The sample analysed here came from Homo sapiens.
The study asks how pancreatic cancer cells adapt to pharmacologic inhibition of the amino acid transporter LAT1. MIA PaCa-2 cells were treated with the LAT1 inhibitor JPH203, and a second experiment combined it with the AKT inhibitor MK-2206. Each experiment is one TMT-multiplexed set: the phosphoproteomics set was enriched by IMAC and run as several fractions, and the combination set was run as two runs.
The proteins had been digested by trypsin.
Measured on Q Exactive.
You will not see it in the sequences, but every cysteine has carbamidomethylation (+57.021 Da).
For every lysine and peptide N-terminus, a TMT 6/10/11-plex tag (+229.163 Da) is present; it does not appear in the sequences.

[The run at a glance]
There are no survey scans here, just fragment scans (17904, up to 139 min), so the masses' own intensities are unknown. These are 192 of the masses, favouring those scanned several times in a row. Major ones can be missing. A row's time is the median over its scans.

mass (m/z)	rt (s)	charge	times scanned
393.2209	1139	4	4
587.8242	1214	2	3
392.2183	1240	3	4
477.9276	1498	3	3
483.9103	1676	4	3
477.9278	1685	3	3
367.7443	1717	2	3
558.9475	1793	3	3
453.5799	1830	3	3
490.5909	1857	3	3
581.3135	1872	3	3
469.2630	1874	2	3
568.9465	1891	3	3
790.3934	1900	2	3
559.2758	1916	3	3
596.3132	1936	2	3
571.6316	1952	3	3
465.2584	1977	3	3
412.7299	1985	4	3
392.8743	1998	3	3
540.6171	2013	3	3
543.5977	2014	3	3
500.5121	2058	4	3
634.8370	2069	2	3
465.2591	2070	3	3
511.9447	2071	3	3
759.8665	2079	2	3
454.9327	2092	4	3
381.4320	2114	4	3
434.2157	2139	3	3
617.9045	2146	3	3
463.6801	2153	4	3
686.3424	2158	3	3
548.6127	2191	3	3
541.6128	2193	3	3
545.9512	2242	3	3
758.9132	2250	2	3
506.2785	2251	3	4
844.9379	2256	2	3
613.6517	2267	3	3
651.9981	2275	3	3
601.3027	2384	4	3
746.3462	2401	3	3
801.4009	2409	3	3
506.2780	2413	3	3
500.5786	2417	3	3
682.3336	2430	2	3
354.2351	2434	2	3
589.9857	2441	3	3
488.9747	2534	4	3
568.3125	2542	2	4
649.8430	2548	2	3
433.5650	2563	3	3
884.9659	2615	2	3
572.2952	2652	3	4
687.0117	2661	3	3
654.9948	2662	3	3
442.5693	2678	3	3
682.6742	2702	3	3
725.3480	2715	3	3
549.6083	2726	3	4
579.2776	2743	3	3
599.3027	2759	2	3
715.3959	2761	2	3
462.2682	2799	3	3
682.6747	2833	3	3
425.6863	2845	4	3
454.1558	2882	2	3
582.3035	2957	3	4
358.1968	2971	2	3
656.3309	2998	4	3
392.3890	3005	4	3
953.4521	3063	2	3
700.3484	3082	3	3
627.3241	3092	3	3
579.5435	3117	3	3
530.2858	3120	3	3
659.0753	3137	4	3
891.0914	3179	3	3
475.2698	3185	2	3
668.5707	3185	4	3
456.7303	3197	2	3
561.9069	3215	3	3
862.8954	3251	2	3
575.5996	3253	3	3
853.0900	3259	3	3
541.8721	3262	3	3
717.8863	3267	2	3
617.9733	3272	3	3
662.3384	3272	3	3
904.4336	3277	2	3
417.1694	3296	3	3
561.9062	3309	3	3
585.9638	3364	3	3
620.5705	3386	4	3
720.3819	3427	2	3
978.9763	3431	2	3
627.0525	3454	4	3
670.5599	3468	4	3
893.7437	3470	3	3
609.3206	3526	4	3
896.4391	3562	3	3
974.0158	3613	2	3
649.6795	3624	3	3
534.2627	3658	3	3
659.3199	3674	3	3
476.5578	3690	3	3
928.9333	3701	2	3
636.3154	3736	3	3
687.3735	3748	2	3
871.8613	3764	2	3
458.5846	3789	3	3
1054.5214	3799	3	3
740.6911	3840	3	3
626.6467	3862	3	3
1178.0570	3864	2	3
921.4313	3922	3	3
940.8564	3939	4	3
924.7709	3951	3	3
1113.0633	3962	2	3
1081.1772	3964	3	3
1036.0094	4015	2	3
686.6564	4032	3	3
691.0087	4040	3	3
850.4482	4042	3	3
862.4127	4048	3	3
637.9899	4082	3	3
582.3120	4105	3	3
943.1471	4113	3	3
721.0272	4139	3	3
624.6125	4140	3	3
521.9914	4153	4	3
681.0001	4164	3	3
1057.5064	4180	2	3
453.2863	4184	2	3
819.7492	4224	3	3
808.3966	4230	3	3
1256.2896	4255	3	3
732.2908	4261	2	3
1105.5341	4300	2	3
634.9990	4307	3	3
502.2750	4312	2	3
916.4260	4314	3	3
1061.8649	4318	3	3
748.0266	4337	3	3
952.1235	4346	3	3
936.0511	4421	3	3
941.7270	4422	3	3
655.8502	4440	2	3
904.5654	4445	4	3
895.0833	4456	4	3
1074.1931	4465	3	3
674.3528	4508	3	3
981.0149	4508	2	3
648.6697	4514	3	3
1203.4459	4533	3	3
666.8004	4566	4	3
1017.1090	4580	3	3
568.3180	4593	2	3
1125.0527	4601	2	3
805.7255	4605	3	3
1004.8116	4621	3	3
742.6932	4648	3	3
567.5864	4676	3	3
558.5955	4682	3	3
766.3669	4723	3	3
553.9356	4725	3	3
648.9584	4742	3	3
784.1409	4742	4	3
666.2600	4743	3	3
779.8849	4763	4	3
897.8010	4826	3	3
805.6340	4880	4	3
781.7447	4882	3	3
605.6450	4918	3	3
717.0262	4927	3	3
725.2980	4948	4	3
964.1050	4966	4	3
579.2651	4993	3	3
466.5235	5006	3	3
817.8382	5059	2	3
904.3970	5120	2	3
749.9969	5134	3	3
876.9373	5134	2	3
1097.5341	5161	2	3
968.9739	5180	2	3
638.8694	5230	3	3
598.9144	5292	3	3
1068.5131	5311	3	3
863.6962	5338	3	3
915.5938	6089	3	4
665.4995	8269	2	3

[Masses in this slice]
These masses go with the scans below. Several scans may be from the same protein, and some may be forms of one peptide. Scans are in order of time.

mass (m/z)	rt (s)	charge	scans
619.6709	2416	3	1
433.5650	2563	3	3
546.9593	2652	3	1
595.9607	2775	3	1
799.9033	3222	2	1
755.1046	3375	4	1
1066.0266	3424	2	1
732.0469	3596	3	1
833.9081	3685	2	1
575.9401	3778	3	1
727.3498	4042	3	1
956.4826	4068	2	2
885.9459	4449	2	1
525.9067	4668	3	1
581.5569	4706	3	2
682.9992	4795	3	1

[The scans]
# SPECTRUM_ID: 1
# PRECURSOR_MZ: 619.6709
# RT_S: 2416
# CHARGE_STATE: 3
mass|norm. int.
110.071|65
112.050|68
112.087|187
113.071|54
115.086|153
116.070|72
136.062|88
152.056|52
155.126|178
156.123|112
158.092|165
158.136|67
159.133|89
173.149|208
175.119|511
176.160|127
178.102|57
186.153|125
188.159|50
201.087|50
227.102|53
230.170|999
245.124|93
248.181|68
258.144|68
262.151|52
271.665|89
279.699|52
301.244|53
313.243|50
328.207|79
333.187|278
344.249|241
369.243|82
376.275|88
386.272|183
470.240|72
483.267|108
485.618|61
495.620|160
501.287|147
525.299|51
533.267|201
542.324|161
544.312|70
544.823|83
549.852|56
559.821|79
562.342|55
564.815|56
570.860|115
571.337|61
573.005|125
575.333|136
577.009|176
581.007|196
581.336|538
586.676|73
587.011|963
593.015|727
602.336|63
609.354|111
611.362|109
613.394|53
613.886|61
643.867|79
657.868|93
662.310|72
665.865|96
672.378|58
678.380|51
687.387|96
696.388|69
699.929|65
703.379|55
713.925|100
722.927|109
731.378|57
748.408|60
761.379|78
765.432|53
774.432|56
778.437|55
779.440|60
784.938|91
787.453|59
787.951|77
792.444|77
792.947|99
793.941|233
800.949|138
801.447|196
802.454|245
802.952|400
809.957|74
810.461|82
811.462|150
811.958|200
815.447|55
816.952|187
Peptide matches: {"RSS(ph)VKVEAEASR": 0.75, "RS(ph)SVKVEAEASR": 0.20}
Protein: NGFI-A-binding protein 2 (NAB2, Q15742)
Fragment ions for the leading candidate: 112.087 Imm-R-NH3 | 158.092 y1-NH3 | 175.119 y1 | 230.170 intact tag | 245.124 y2-NH3 | 262.151 y2 | 271.665 b3-H3PO4 2+ | 333.187 y3 | 386.272 b1 | 533.267 y5 | 542.324 b3-H3PO4 | 559.821 y8 2+ | 587.011 precursor-H3PO4 3+ | 609.354 y9 2+ | 613.886 b7-H3PO4 2+ | 643.867 y10-H3PO4 2+ | 662.310 y6 | 687.387 y11-H3PO4 2+ | 713.925 b9-H3PO4 2+ | 761.379 y7

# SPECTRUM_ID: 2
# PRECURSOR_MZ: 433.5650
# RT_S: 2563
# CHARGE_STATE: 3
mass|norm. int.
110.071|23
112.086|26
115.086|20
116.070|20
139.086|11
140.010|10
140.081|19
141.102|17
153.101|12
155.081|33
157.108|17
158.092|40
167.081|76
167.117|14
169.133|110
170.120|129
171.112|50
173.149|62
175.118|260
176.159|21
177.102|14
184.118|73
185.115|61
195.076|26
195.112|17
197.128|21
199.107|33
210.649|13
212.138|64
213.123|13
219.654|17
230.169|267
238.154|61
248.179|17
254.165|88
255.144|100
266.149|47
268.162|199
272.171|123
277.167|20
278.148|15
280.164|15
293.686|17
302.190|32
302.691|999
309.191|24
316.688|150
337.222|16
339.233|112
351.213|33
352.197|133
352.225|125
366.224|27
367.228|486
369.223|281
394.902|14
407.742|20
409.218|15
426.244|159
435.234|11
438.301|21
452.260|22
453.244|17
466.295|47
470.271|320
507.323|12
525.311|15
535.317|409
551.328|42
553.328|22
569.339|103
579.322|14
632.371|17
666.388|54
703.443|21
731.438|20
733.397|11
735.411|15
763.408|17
Peptide matches: {"HVS(ph)PVTPPR": 0.99}
Protein: Disintegrin and metalloproteinase domain-containing protein 9 (ADAM9, Q13443)
Fragment ions: 110.071 Imm-H | 112.086 Imm-R-NH3 | 157.108 y1-H2O | 158.092 y1-NH3 | 167.117 int. PP-CO | 169.133 int. PV-CO | 171.112 int. TP-CO | 175.118 y1 | 184.118 b1 2+ | 185.115 y3 2+ | 195.112 int. PP | 197.128 int. PV | 199.107 int. TP | 230.169 intact tag | 255.144 y2-NH3 | 268.162 b3-H3PO4 2+ | 272.171 y2 | 316.688 b4-H3PO4 2+ | 339.233 a1 | 351.213 y3-H2O | 352.197 y3-NH3 | 366.224 b5-H3PO4 2+ | 367.228 b1 | 369.223 y3 | 438.301 a2 | 452.260 y4-H2O | 453.244 y4-NH3 | 466.295 b2 | 470.271 y4 | 535.317 b3-H3PO4 | 551.328 y5-H2O | 569.339 y5 | 632.371 b4-H3PO4 | 666.388 y6 | 731.438 b5-H3PO4 | 735.411 y7-H3PO4

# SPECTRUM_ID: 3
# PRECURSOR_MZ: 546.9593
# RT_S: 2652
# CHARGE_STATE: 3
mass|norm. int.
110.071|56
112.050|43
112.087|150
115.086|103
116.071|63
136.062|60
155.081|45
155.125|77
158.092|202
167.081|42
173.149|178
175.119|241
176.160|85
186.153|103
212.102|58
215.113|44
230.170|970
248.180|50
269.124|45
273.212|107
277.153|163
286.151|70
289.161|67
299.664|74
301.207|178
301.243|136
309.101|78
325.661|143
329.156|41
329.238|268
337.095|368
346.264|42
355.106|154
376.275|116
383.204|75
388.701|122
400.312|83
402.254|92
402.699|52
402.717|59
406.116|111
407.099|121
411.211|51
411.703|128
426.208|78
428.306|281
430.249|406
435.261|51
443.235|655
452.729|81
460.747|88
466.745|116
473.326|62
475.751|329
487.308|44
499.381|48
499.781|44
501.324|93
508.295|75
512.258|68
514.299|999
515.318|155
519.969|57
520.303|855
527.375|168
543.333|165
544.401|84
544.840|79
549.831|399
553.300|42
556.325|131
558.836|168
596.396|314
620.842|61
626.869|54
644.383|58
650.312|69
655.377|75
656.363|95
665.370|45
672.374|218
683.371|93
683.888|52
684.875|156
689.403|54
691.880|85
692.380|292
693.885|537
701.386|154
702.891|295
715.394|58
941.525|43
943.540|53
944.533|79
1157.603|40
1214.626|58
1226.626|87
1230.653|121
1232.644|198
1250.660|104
Peptide matches: {"AEIEKS(ph)PGGGR": 0.99}
Protein: Telomerase-binding protein EST1A (SMG6, Q86US8)
Fragment ions: 112.087 Imm-R-NH3 | 158.092 y1-NH3 | 175.119 y1 | 212.102 int. PGG | 215.113 y2-NH3 | 230.170 intact tag | 269.124 int. PGGG | 273.212 a1 | 289.161 y3 | 301.207 b1 | 329.156 y4-NH3 | 402.254 a2 | 426.208 y5-NH3 | 430.249 b2 | 435.261 y7-H3PO4 2+ | 443.235 y5 | 499.781 y8-H3PO4 2+ | 512.258 y6-H3PO4 | 514.299 precursor-H3PO4 3+ | 515.318 b5 2+ | 543.333 b3 | 549.831 b6-H3PO4 2+ | 556.325 y9-H3PO4 2+ | 620.842 y10-H3PO4 2+ | 626.869 b8-H3PO4 2+ | 644.383 a4 | 655.377 b9-H3PO4 2+ | 672.374 b4 | 683.888 b10-H3PO4 2+

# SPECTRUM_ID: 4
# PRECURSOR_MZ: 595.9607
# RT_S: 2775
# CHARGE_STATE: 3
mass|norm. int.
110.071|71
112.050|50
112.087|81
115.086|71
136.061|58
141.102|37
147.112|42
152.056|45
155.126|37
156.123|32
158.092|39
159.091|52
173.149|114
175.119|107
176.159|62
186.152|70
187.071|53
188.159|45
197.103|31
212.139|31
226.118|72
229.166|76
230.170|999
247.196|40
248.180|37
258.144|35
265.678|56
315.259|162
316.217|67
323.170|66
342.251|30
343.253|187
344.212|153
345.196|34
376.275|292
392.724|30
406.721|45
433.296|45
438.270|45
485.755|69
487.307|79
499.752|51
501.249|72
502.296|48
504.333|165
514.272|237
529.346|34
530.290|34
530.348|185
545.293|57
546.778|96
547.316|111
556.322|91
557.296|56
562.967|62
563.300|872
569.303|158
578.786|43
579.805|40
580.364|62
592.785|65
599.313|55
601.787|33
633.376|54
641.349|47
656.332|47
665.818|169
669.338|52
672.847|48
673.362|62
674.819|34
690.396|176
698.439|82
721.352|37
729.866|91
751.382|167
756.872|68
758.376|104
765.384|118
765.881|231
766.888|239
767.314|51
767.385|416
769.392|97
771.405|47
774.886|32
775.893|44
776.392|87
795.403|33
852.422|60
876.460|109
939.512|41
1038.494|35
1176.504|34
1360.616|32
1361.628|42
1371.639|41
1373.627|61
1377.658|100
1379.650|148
Peptide matches: {"NWS(ph)GRGEGEQK": 0.99}
Protein: Telomerase-binding protein EST1A (SMG6, Q86US8)
Fragment ions: 112.087 Imm-R-NH3 | 159.091 Imm-W | 230.170 intact tag | 316.217 a1 | 344.212 b1 | 376.275 y1 | 406.721 b5-H3PO4 2+ | 487.307 y2-NH3 | 499.752 b7-H3PO4 2+ | 502.296 a2 | 504.333 y2 | 530.290 b2 | 545.293 y8 2+ | 563.300 precursor-H3PO4 3+ | 579.805 y9-H3PO4 2+ | 592.785 b9-H3PO4 2+ | 599.313 b3-H3PO4 | 633.376 y3 | 656.332 b4-H3PO4 | 672.847 y10-H3PO4 2+ | 690.396 y4 | 876.460 y6

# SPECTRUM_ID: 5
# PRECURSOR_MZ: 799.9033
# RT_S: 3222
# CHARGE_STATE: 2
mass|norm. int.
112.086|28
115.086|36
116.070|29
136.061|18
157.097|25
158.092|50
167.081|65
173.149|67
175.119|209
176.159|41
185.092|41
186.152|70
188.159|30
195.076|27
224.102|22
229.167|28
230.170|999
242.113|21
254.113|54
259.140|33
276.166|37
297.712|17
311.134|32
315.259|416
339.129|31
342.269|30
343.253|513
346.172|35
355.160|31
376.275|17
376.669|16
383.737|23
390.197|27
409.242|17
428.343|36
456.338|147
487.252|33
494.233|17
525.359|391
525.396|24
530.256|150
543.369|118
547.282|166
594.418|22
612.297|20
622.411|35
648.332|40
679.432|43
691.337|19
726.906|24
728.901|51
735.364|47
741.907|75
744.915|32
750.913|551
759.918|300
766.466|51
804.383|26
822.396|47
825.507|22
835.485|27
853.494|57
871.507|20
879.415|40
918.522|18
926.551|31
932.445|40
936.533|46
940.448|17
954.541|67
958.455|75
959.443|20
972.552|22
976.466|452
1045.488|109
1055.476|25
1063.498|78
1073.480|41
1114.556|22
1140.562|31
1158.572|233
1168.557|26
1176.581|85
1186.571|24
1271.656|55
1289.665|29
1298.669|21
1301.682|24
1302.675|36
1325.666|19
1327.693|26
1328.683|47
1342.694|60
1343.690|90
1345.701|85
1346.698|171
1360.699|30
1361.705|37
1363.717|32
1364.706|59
Peptide matches: {"IIS(ph)PGSSTPSSTR": 0.99}
Protein: Regulation of nuclear pre-mRNA domain-containing protein 2 (RPRD2, Q5VT52)
Fragment ions: 112.086 Imm-R-NH3 | 157.097 int. PS-CO | 158.092 y1-NH3 | 167.081 int. PS-H2O | 175.119 y1 | 185.092 int. PS | 224.102 int. PGS-H2O | 230.170 intact tag | 242.113 int. PGS | 259.140 y2-NH3 | 276.166 y2 | 315.259 a1 | 343.253 b1 | 346.172 y3-NH3 | 428.343 a2 | 456.338 b2 | 525.359 b3-H3PO4 | 530.256 y5-NH3 | 547.282 y5 | 622.411 b4-H3PO4 | 648.332 y6 | 679.432 b5-H3PO4 | 735.364 y7 | 750.913 precursor-H3PO4 2+ | 766.466 b6-H3PO4 | 804.383 y8-H2O | 822.396 y8 | 853.494 b7-H3PO4 | 879.415 y9 | 954.541 b8-H3PO4 | 958.455 y10-H2O | 959.443 y10-NH3 | 976.466 y10 | 1045.488 y11-H3PO4 | 1158.572 y12-H3PO4

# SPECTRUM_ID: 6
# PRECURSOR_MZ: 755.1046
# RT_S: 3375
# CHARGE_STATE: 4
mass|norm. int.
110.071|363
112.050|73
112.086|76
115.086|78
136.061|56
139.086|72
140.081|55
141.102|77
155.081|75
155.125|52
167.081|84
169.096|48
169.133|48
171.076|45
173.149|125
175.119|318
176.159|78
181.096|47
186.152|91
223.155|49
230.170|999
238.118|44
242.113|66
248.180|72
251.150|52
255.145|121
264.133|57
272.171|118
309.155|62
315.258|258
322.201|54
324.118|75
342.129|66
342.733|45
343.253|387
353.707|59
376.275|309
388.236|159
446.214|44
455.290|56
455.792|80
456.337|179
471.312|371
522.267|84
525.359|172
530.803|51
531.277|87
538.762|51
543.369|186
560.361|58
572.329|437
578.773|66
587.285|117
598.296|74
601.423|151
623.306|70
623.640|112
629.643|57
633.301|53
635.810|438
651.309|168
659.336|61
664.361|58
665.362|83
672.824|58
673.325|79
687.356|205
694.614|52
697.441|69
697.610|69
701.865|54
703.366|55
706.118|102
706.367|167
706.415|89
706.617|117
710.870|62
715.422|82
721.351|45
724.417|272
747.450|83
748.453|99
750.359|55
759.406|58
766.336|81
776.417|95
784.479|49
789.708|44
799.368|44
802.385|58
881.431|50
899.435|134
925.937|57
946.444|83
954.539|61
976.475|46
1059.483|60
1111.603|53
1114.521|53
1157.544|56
Peptide matches: {"IISPGSST(ph)PSSTRS(ph)PPPGRDESYPR": 0.35, "IISPGSS(ph)TPSSTRS(ph)PPPGRDESYPR": 0.20, "IISPGSSTPSS(ph)TRS(ph)PPPGRDESYPR": 0.05, "IISPGSSTPSST(ph)RS(ph)PPPGRDESYPR": 0.05, "something else": 0.35}
Protein: Regulation of nuclear pre-mRNA domain-containing protein 2 (RPRD2, Q5VT52), if the peptide is right
Fragment ions for the leading candidate: 112.086 Imm-R-NH3 | 175.119 y1 | 230.170 intact tag | 242.113 int. SPG | 255.145 y2-NH3 | 272.171 y2 | 315.258 a1 | 343.253 b1 | 456.337 b2 | 522.267 y4 | 525.359 b3-H2O | 538.762 y9 2+ | 543.369 b3 | 578.773 y10-NH3 2+ | 587.285 y10 2+ | 633.301 y5-H2O | 635.810 y11 2+ | 651.309 y5 | 697.441 b5 | 766.336 y6 | 784.479 b6 | 789.708 b20 3+ | 954.539 b8-H3PO4 | 1059.483 y9-NH3

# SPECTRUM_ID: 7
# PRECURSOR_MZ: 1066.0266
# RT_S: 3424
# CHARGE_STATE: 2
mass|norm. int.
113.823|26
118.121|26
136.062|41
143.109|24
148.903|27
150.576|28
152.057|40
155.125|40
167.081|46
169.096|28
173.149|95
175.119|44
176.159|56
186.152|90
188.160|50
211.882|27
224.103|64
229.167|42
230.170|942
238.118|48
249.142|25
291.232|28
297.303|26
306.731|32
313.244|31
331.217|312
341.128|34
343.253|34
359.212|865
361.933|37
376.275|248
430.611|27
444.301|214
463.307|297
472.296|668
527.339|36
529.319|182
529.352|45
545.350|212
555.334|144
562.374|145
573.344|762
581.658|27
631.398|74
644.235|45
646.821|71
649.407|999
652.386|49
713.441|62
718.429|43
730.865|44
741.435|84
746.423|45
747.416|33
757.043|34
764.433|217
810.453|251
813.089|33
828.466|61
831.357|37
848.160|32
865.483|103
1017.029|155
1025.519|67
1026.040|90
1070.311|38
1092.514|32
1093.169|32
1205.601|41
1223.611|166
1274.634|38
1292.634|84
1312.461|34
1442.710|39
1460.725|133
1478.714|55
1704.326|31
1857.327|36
Peptide matches: {"ELTPASPT(ph)CTN(deam)SVSK": 0.90}
Protein: DNA excision repair protein ERCC-5 (ERCC5, P28715)
Fragment ions: 169.096 int. PA | 230.170 intact tag | 331.217 a1 | 359.212 b1 | 376.275 y1 | 444.301 a2 | 463.307 y2 | 472.296 b2 | 545.350 a3 | 555.334 b3-H2O | 562.374 y3 | 573.344 b3 | 631.398 y4-H2O | 646.821 y10-H3PO4 2+ | 649.407 y4 | 652.386 b4-H2O | 713.441 a5 | 730.865 y12-H3PO4 2+ | 741.435 b5 | 746.423 y5-H2O | 764.433 y5 | 810.453 b6-H2O | 828.466 b6 | 865.483 y6 | 1017.029 precursor-H3PO4 2+ | 1025.519 y7 | 1205.601 y9-H3PO4 | 1292.634 y10-H3PO4 | 1460.725 y12-H3PO4

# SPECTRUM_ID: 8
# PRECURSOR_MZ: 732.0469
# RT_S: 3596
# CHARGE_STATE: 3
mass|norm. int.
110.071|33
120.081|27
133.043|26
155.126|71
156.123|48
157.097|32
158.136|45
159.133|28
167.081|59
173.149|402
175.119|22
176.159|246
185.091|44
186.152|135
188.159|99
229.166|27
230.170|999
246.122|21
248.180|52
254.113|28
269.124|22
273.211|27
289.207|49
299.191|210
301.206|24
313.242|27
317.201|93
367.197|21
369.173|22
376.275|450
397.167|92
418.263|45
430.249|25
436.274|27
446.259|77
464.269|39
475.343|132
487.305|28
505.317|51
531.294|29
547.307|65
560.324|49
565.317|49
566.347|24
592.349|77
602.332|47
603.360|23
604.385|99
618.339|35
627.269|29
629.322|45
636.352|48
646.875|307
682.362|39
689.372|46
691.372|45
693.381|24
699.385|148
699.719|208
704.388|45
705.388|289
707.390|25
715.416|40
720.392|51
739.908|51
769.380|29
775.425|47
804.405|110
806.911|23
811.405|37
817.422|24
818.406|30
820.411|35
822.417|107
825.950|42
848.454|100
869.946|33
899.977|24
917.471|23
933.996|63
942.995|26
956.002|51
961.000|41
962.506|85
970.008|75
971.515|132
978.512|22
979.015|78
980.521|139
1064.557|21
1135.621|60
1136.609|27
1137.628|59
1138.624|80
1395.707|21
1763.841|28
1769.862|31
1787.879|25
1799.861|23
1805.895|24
Peptide matches: {"S(ph)FTAADSKDEEVK": 0.60, "SFT(ph)AADSKDEEVK": 0.30}
Protein: Solute carrier family 66 member 2 (SLC66A2, Q8N2U9)
Fragment ions for the leading candidate: 120.081 Imm-F | 230.170 intact tag | 369.173 a1 | 376.275 y1 | 397.167 b1 | 446.259 b2-H3PO4 | 475.343 y2 | 547.307 b3-H3PO4 | 560.324 int. DSK | 602.332 int. KDE | 603.360 y6 2+ | 604.385 y3 | 618.339 b4-H3PO4 | 627.269 b3-H2O | 646.875 y7 2+ | 682.362 b9-H3PO4 2+ | 699.385 precursor-H3PO4 3+ | 699.719 precursor-H3PO4 3+ isotope | 704.388 y8 2+ | 715.416 y4-H2O | 739.908 y9 2+ | 775.425 y10 2+ | 804.405 b6-H3PO4 | 811.405 b11-H3PO4 2+ | 825.950 y11 2+ | 848.454 y5

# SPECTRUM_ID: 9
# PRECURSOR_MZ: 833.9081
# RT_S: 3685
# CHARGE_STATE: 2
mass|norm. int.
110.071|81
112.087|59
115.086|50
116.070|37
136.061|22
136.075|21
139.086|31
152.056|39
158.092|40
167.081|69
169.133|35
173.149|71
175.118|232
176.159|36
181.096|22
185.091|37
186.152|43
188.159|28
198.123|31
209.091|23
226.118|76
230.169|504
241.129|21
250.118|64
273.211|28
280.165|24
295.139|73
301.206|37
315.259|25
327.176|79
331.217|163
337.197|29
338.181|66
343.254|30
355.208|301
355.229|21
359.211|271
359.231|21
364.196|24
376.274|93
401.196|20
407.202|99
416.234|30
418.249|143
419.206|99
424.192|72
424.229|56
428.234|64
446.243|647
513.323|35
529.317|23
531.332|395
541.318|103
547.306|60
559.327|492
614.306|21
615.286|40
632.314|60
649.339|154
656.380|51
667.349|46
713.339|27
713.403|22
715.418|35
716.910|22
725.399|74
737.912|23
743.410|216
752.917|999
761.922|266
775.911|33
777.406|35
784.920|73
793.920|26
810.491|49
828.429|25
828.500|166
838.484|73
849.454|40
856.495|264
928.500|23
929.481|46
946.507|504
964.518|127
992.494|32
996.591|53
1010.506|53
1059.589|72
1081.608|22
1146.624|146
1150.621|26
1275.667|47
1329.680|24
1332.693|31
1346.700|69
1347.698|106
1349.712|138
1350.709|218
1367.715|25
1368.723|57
Peptide matches: {"ESIPSLPQS(ph)PM(ox)R": 0.99}
Protein: Histone-lysine N-methyltransferase 2C (KMT2C, Q8NEZ4)
Fragment ions: 112.087 Imm-R-NH3 | 158.092 y1-NH3 | 175.118 y1 | 230.169 intact tag | 331.217 a1 | 355.208 y3-CH4SO | 359.211 b1 | 401.196 y3-H2O | 418.249 a2 | 419.206 y3 | 428.234 b2-H2O | 446.243 b2 | 531.332 a3 | 541.318 b3-H2O | 559.327 b3 | 656.380 b4 | 713.339 y6-H3PO4 | 715.418 a5 | 725.399 b5-H2O | 743.410 b5 | 784.920 precursor-H3PO4 2+ | 828.500 a6 | 838.484 b6-H2O | 856.495 b6 | 1010.506 y9-H3PO4 | 1081.608 b8 | 1150.621 b9-H3PO4

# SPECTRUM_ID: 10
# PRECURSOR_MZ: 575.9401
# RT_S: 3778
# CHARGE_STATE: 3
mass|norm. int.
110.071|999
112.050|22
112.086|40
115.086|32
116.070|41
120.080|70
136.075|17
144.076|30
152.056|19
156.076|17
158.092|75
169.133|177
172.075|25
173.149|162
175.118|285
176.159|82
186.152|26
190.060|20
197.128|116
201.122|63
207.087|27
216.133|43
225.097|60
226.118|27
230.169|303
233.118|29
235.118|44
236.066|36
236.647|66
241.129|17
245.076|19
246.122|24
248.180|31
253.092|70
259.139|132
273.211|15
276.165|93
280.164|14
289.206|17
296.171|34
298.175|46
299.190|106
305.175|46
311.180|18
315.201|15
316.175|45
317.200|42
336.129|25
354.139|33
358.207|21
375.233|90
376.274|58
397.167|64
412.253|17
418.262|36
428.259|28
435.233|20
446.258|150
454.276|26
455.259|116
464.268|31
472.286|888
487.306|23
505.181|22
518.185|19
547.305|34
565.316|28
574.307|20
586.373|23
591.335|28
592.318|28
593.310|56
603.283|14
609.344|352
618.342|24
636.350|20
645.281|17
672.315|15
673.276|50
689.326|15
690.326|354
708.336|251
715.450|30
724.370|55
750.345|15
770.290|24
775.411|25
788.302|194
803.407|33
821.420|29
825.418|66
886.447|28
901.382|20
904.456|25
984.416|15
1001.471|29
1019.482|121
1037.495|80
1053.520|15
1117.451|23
Peptide matches: {"S(ph)FEDLTDHPVTR": 0.99}
Protein: Disintegrin and metalloproteinase domain-containing protein 17 (ADAM17, P78536)
Fragment ions: 110.071 Imm-H | 112.086 Imm-R-NH3 | 120.080 Imm-F | 158.092 y1-NH3 | 169.133 int. PV-CO | 175.118 y1 | 197.128 int. PV | 201.122 int. VT | 225.097 int. DH-CO | 230.169 intact tag | 235.118 int. HP | 236.647 y4 2+ | 245.076 int. ED | 253.092 int. DH | 259.139 y2-NH3 | 276.165 y2 | 280.164 int. PVT-H2O | 296.171 y5-H2O 2+ | 298.175 int. PVT | 305.175 y5 2+ | 336.129 int. TDH-H2O | 354.139 int. TDH | 358.207 y3-NH3 | 375.233 y3 | 397.167 b1 | 435.233 int. HPVT | 446.258 b2-H3PO4 | 454.276 y4-H2O | 455.259 y4-NH3 | 472.286 y4 | 591.335 y5-H2O | 592.318 y5-NH3 | 609.344 y5 | 645.281 a3 | 673.276 b3 | 690.326 b4-H3PO4 | 724.370 y6 | 770.290 b4-H2O | 788.302 b4 | 803.407 b5-H3PO4 | 825.418 y7 | 901.382 b5 | 904.456 b6-H3PO4 | 984.416 b6-H2O | 1019.482 b7-H3PO4 | 1053.520 y9 | 1117.451 b7

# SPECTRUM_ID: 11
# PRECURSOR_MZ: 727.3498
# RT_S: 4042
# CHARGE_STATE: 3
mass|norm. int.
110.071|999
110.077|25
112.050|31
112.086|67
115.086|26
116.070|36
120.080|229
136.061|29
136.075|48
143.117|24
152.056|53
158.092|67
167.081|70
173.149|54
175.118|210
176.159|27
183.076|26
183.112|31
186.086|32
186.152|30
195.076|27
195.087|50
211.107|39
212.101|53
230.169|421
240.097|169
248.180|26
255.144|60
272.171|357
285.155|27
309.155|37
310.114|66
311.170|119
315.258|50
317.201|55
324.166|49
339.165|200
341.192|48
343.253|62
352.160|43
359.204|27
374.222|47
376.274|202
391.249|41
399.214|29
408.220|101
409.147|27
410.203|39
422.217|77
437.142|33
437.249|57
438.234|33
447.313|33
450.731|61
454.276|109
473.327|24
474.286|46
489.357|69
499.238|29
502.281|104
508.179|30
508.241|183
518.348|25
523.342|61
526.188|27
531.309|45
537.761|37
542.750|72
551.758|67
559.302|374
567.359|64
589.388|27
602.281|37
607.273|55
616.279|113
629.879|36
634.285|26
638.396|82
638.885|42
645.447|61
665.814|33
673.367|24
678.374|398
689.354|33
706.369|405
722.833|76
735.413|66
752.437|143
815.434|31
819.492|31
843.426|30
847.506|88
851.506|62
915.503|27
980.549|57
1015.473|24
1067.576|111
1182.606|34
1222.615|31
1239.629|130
Peptide matches: {"SGQGFHGNSEVNAILS(ph)PR via the M+1 peak": 0.80, "SGQGFHGN(deam)S(ph)EVNAILSPR": 0.15}
Protein: Pumilio homolog 2 (PUM2, Q8TB72)
Fragment ions for the leading candidate: 110.071 Imm-H | 112.086 Imm-R-NH3 | 120.080 Imm-F | 158.092 y1-NH3 | 175.118 y1 | 186.086 int. GQ | 195.087 int. HG | 230.169 intact tag | 255.144 y2-NH3 | 272.171 y2 | 285.155 int. VNA | 317.201 b1 | 324.166 y5-H2O 2+ | 341.192 y3-H3PO4 | 374.222 b2 | 422.217 b6 2+ | 450.731 b7 2+ | 454.276 y4-H3PO4 | 474.286 a3 | 499.238 b8-NH3 2+ | 502.281 b3 | 531.309 a4 | 542.750 b9-NH3 2+ | 559.302 b4 | 567.359 y5-H3PO4 | 607.273 b10-NH3 2+ | 638.396 y6-H3PO4 | 678.374 a5 | 706.369 b5 | 752.437 y7-H3PO4 | 815.434 a6 | 843.426 b6 | 851.506 y8-H3PO4 | 980.549 y9-H3PO4 | 1067.576 y10-H3PO4

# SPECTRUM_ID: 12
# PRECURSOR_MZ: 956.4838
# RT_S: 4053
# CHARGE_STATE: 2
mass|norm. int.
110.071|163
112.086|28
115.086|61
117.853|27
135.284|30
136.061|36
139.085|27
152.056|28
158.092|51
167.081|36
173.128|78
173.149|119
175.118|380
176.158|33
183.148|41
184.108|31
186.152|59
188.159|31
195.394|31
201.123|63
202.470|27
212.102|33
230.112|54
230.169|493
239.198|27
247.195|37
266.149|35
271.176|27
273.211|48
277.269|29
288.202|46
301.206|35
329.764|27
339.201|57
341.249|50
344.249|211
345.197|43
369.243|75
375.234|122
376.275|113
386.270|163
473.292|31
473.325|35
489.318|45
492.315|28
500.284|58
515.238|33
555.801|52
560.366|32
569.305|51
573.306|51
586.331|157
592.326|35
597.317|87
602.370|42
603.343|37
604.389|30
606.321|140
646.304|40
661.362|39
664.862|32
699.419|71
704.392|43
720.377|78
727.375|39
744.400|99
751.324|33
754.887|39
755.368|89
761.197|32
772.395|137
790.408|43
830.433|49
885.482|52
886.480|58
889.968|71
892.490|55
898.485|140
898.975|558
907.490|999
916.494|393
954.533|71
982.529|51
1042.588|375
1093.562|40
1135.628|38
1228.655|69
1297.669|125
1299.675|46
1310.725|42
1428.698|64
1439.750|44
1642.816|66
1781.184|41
Peptide matches: {"RMS(ph)GEPIQTVESIR": 0.99}
Protein: Regulation of nuclear pre-mRNA domain-containing protein 2 (RPRD2, Q5VT52)
Fragment ions: 112.086 Imm-R-NH3 | 158.092 y1-NH3 | 173.128 int. TV-CO | 175.118 y1 | 201.123 int. TV | 212.102 int. QT-H2O | 230.112 int. QT | 230.169 intact tag | 271.176 y2-NH3 | 288.202 y2 | 339.201 int. PIQ | 375.234 y3 | 386.270 b1 | 489.318 a2 | 500.284 b2-NH3 | 555.801 b8-H3PO4 2+ | 586.331 b3-H3PO4 | 603.343 y5 | 606.321 b9-H3PO4 2+ | 646.304 b9-H2O 2+ | 704.392 y6 | 720.377 b11-H3PO4 2+ | 772.395 b5-H3PO4 | 907.490 precursor-H3PO4 2+ | 982.529 b7-H3PO4 | 1042.588 y9 | 1228.655 y11 | 1297.669 y12-H3PO4 | 1439.750 b11-H3PO4

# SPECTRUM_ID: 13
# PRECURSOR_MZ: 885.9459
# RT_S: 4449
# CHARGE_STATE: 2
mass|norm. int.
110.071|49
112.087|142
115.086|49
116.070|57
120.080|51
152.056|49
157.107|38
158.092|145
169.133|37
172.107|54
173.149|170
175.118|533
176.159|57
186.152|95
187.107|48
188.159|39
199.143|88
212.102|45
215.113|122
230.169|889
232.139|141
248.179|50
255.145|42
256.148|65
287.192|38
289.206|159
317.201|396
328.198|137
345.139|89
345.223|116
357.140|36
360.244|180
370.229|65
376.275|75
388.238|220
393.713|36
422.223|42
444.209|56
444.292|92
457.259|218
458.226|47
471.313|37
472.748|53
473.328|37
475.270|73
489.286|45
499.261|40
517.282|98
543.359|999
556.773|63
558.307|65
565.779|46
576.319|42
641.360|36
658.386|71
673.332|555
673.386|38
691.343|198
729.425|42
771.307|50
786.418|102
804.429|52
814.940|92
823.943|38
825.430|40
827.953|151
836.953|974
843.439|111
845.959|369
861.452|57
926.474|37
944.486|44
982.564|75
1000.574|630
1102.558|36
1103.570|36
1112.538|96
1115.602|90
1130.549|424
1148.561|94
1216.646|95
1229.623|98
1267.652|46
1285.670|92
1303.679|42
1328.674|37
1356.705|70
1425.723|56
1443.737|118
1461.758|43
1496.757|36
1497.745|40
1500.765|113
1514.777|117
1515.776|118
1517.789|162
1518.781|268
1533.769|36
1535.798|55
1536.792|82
Peptide matches: {"SASTDLGT(ph)ADVVLGR": 0.45, "SAST(ph)DLGTADVVLGR": 0.25, "SAS(ph)TDLGTADVVLGR": 0.25}
Protein: R3H domain-containing protein 2 (R3HDM2, Q9Y2K5)
Fragment ions for the leading candidate: 112.087 Imm-R-NH3 | 157.107 y1-H2O | 158.092 y1-NH3 | 175.118 y1 | 199.143 int. VV | 215.113 y2-NH3 | 230.169 intact tag | 232.139 y2 | 289.206 a1 | 317.201 b1 | 328.198 y3-NH3 | 345.223 y3 | 360.244 a2 | 370.229 b2-H2O | 388.238 b2 | 444.292 y4 | 457.259 b3-H2O | 475.270 b3 | 543.359 y5 | 558.307 b4-H2O | 576.319 b4 | 641.360 y6-NH3 | 658.386 y6 | 673.332 b5-H2O | 691.343 b5 | 729.425 y7 | 786.418 b6-H2O | 804.429 b6 | 836.953 precursor-H3PO4 2+ | 843.439 b7-H2O | 861.452 b7 | 944.486 b8-H3PO4 | 982.564 y10-H3PO4 | 1130.549 b10-H3PO4 | 1229.623 b11-H3PO4 | 1285.670 y13-H3PO4 | 1328.674 b12-H3PO4 | 1356.705 y14-H3PO4

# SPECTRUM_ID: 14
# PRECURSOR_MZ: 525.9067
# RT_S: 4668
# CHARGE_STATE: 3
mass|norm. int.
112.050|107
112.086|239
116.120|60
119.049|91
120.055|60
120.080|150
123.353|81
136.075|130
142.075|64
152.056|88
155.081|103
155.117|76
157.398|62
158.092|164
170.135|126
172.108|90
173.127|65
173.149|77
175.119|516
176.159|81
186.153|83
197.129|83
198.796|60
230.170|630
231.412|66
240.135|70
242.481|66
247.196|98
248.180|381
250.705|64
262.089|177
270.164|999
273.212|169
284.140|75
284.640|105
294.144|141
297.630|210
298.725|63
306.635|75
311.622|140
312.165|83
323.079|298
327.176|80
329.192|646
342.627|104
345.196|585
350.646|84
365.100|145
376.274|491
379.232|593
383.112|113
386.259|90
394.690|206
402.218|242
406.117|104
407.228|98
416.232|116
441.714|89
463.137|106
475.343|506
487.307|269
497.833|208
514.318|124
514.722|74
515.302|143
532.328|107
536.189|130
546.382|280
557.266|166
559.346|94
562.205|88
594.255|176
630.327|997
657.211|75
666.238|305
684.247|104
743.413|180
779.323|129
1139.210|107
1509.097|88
Peptide matches: no peptide assigned

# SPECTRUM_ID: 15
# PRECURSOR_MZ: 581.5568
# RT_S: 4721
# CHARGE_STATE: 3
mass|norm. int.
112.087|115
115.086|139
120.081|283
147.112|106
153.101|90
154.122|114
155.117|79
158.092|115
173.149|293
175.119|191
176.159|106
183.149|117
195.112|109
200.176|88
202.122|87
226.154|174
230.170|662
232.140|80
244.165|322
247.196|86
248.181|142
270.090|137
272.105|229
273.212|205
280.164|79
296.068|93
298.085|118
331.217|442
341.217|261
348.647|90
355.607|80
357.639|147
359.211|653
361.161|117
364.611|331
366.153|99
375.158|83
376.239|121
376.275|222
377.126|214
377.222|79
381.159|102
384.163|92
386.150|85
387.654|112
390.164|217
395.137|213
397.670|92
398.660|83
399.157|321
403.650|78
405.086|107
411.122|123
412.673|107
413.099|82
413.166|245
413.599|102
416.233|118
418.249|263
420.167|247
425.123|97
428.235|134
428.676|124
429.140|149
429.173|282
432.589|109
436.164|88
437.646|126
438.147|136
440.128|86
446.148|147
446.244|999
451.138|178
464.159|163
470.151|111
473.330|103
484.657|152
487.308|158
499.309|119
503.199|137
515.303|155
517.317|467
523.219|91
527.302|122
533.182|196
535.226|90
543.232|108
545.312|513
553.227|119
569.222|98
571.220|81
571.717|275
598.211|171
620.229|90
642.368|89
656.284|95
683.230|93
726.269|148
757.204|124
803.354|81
Peptide matches: unknown

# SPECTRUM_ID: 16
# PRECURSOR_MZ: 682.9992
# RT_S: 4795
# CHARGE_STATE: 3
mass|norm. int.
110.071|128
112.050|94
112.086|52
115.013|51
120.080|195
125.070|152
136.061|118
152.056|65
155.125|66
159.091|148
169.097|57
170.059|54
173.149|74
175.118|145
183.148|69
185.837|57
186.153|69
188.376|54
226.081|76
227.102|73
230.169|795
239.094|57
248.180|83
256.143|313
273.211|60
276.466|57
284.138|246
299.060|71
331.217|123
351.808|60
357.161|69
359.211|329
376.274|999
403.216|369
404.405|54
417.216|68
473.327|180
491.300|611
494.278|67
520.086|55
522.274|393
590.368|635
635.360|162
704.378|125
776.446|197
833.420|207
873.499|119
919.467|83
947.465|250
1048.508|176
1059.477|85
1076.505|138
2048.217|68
Peptide matches: {"EYLS(ph)ENEPWVDK": 0.99}
Protein: Cell cycle checkpoint protein RAD17 (RAD17, O75943)
Fragment ions: 159.091 Imm-W | 227.102 int. EP | 230.169 intact tag | 256.143 int. PW-CO | 284.138 int. PW | 331.217 a1 | 359.211 b1 | 376.274 y1 | 491.300 y2 | 494.278 a2 | 522.274 b2 | 590.368 y3 | 635.360 b3 | 704.378 b4-H3PO4 | 776.446 y4 | 833.420 b5-H3PO4 | 873.499 y5 | 947.465 b6-H3PO4 | 1076.505 b7-H3PO4

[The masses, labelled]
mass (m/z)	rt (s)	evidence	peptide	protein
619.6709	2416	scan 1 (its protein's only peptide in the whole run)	RSS(ph)VKVEAEASR (site uncertain)	NAB2 (rests on one peptide)
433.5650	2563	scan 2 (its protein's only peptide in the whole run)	HVS(ph)PVTPPR	ADAM9 (rests on one peptide)
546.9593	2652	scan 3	AEIEKS(ph)PGGGR	SMG6
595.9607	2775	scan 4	NWS(ph)GRGEGEQK	SMG6
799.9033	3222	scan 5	IIS(ph)PGSSTPSSTR	RPRD2
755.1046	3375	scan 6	IISPGSST(ph)PSSTRS(ph)PPPGRDESYPR (only a guess)	RPRD2, if the peptide is right
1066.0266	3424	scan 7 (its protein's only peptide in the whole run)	ELTPASPT(ph)CTN(deam)SVSK	ERCC5 (rests on one peptide)
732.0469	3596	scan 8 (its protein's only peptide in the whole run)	S(ph)FTAADSKDEEVK (site uncertain)	SLC66A2 (rests on one peptide)
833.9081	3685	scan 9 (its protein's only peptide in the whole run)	ESIPSLPQS(ph)PM(ox)R	KMT2C (rests on one peptide)
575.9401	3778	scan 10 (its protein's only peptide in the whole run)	S(ph)FEDLTDHPVTR	ADAM17 (rests on one peptide)
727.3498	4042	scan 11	SGQGFHGNSEVNAILS(ph)PR via the M+1 peak (modification uncertain)	PUM2
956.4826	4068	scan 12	RMS(ph)GEPIQTVESIR	RPRD2
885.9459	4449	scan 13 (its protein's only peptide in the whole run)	SASTDLGT(ph)ADVVLGR (site uncertain)	R3HDM2 (rests on one peptide)
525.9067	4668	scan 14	no label	-
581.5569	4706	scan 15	no label	-
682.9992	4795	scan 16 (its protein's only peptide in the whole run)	EYLS(ph)ENEPWVDK	RAD17 (rests on one peptide)

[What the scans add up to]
- Scans 3 and 4: 2 peptides of Telomerase-binding protein EST1A (SMG6, Q86US8). These scans cover residues 198-208 and 330-340 of its 1419 residues.
- Scans 5 and 12: 2 peptides of Regulation of nuclear pre-mRNA domain-containing protein 2 (RPRD2, Q5VT52). These scans cover residues 756-768 and 1097-1110 of its 1461 residues. Scan 6 may belong here too.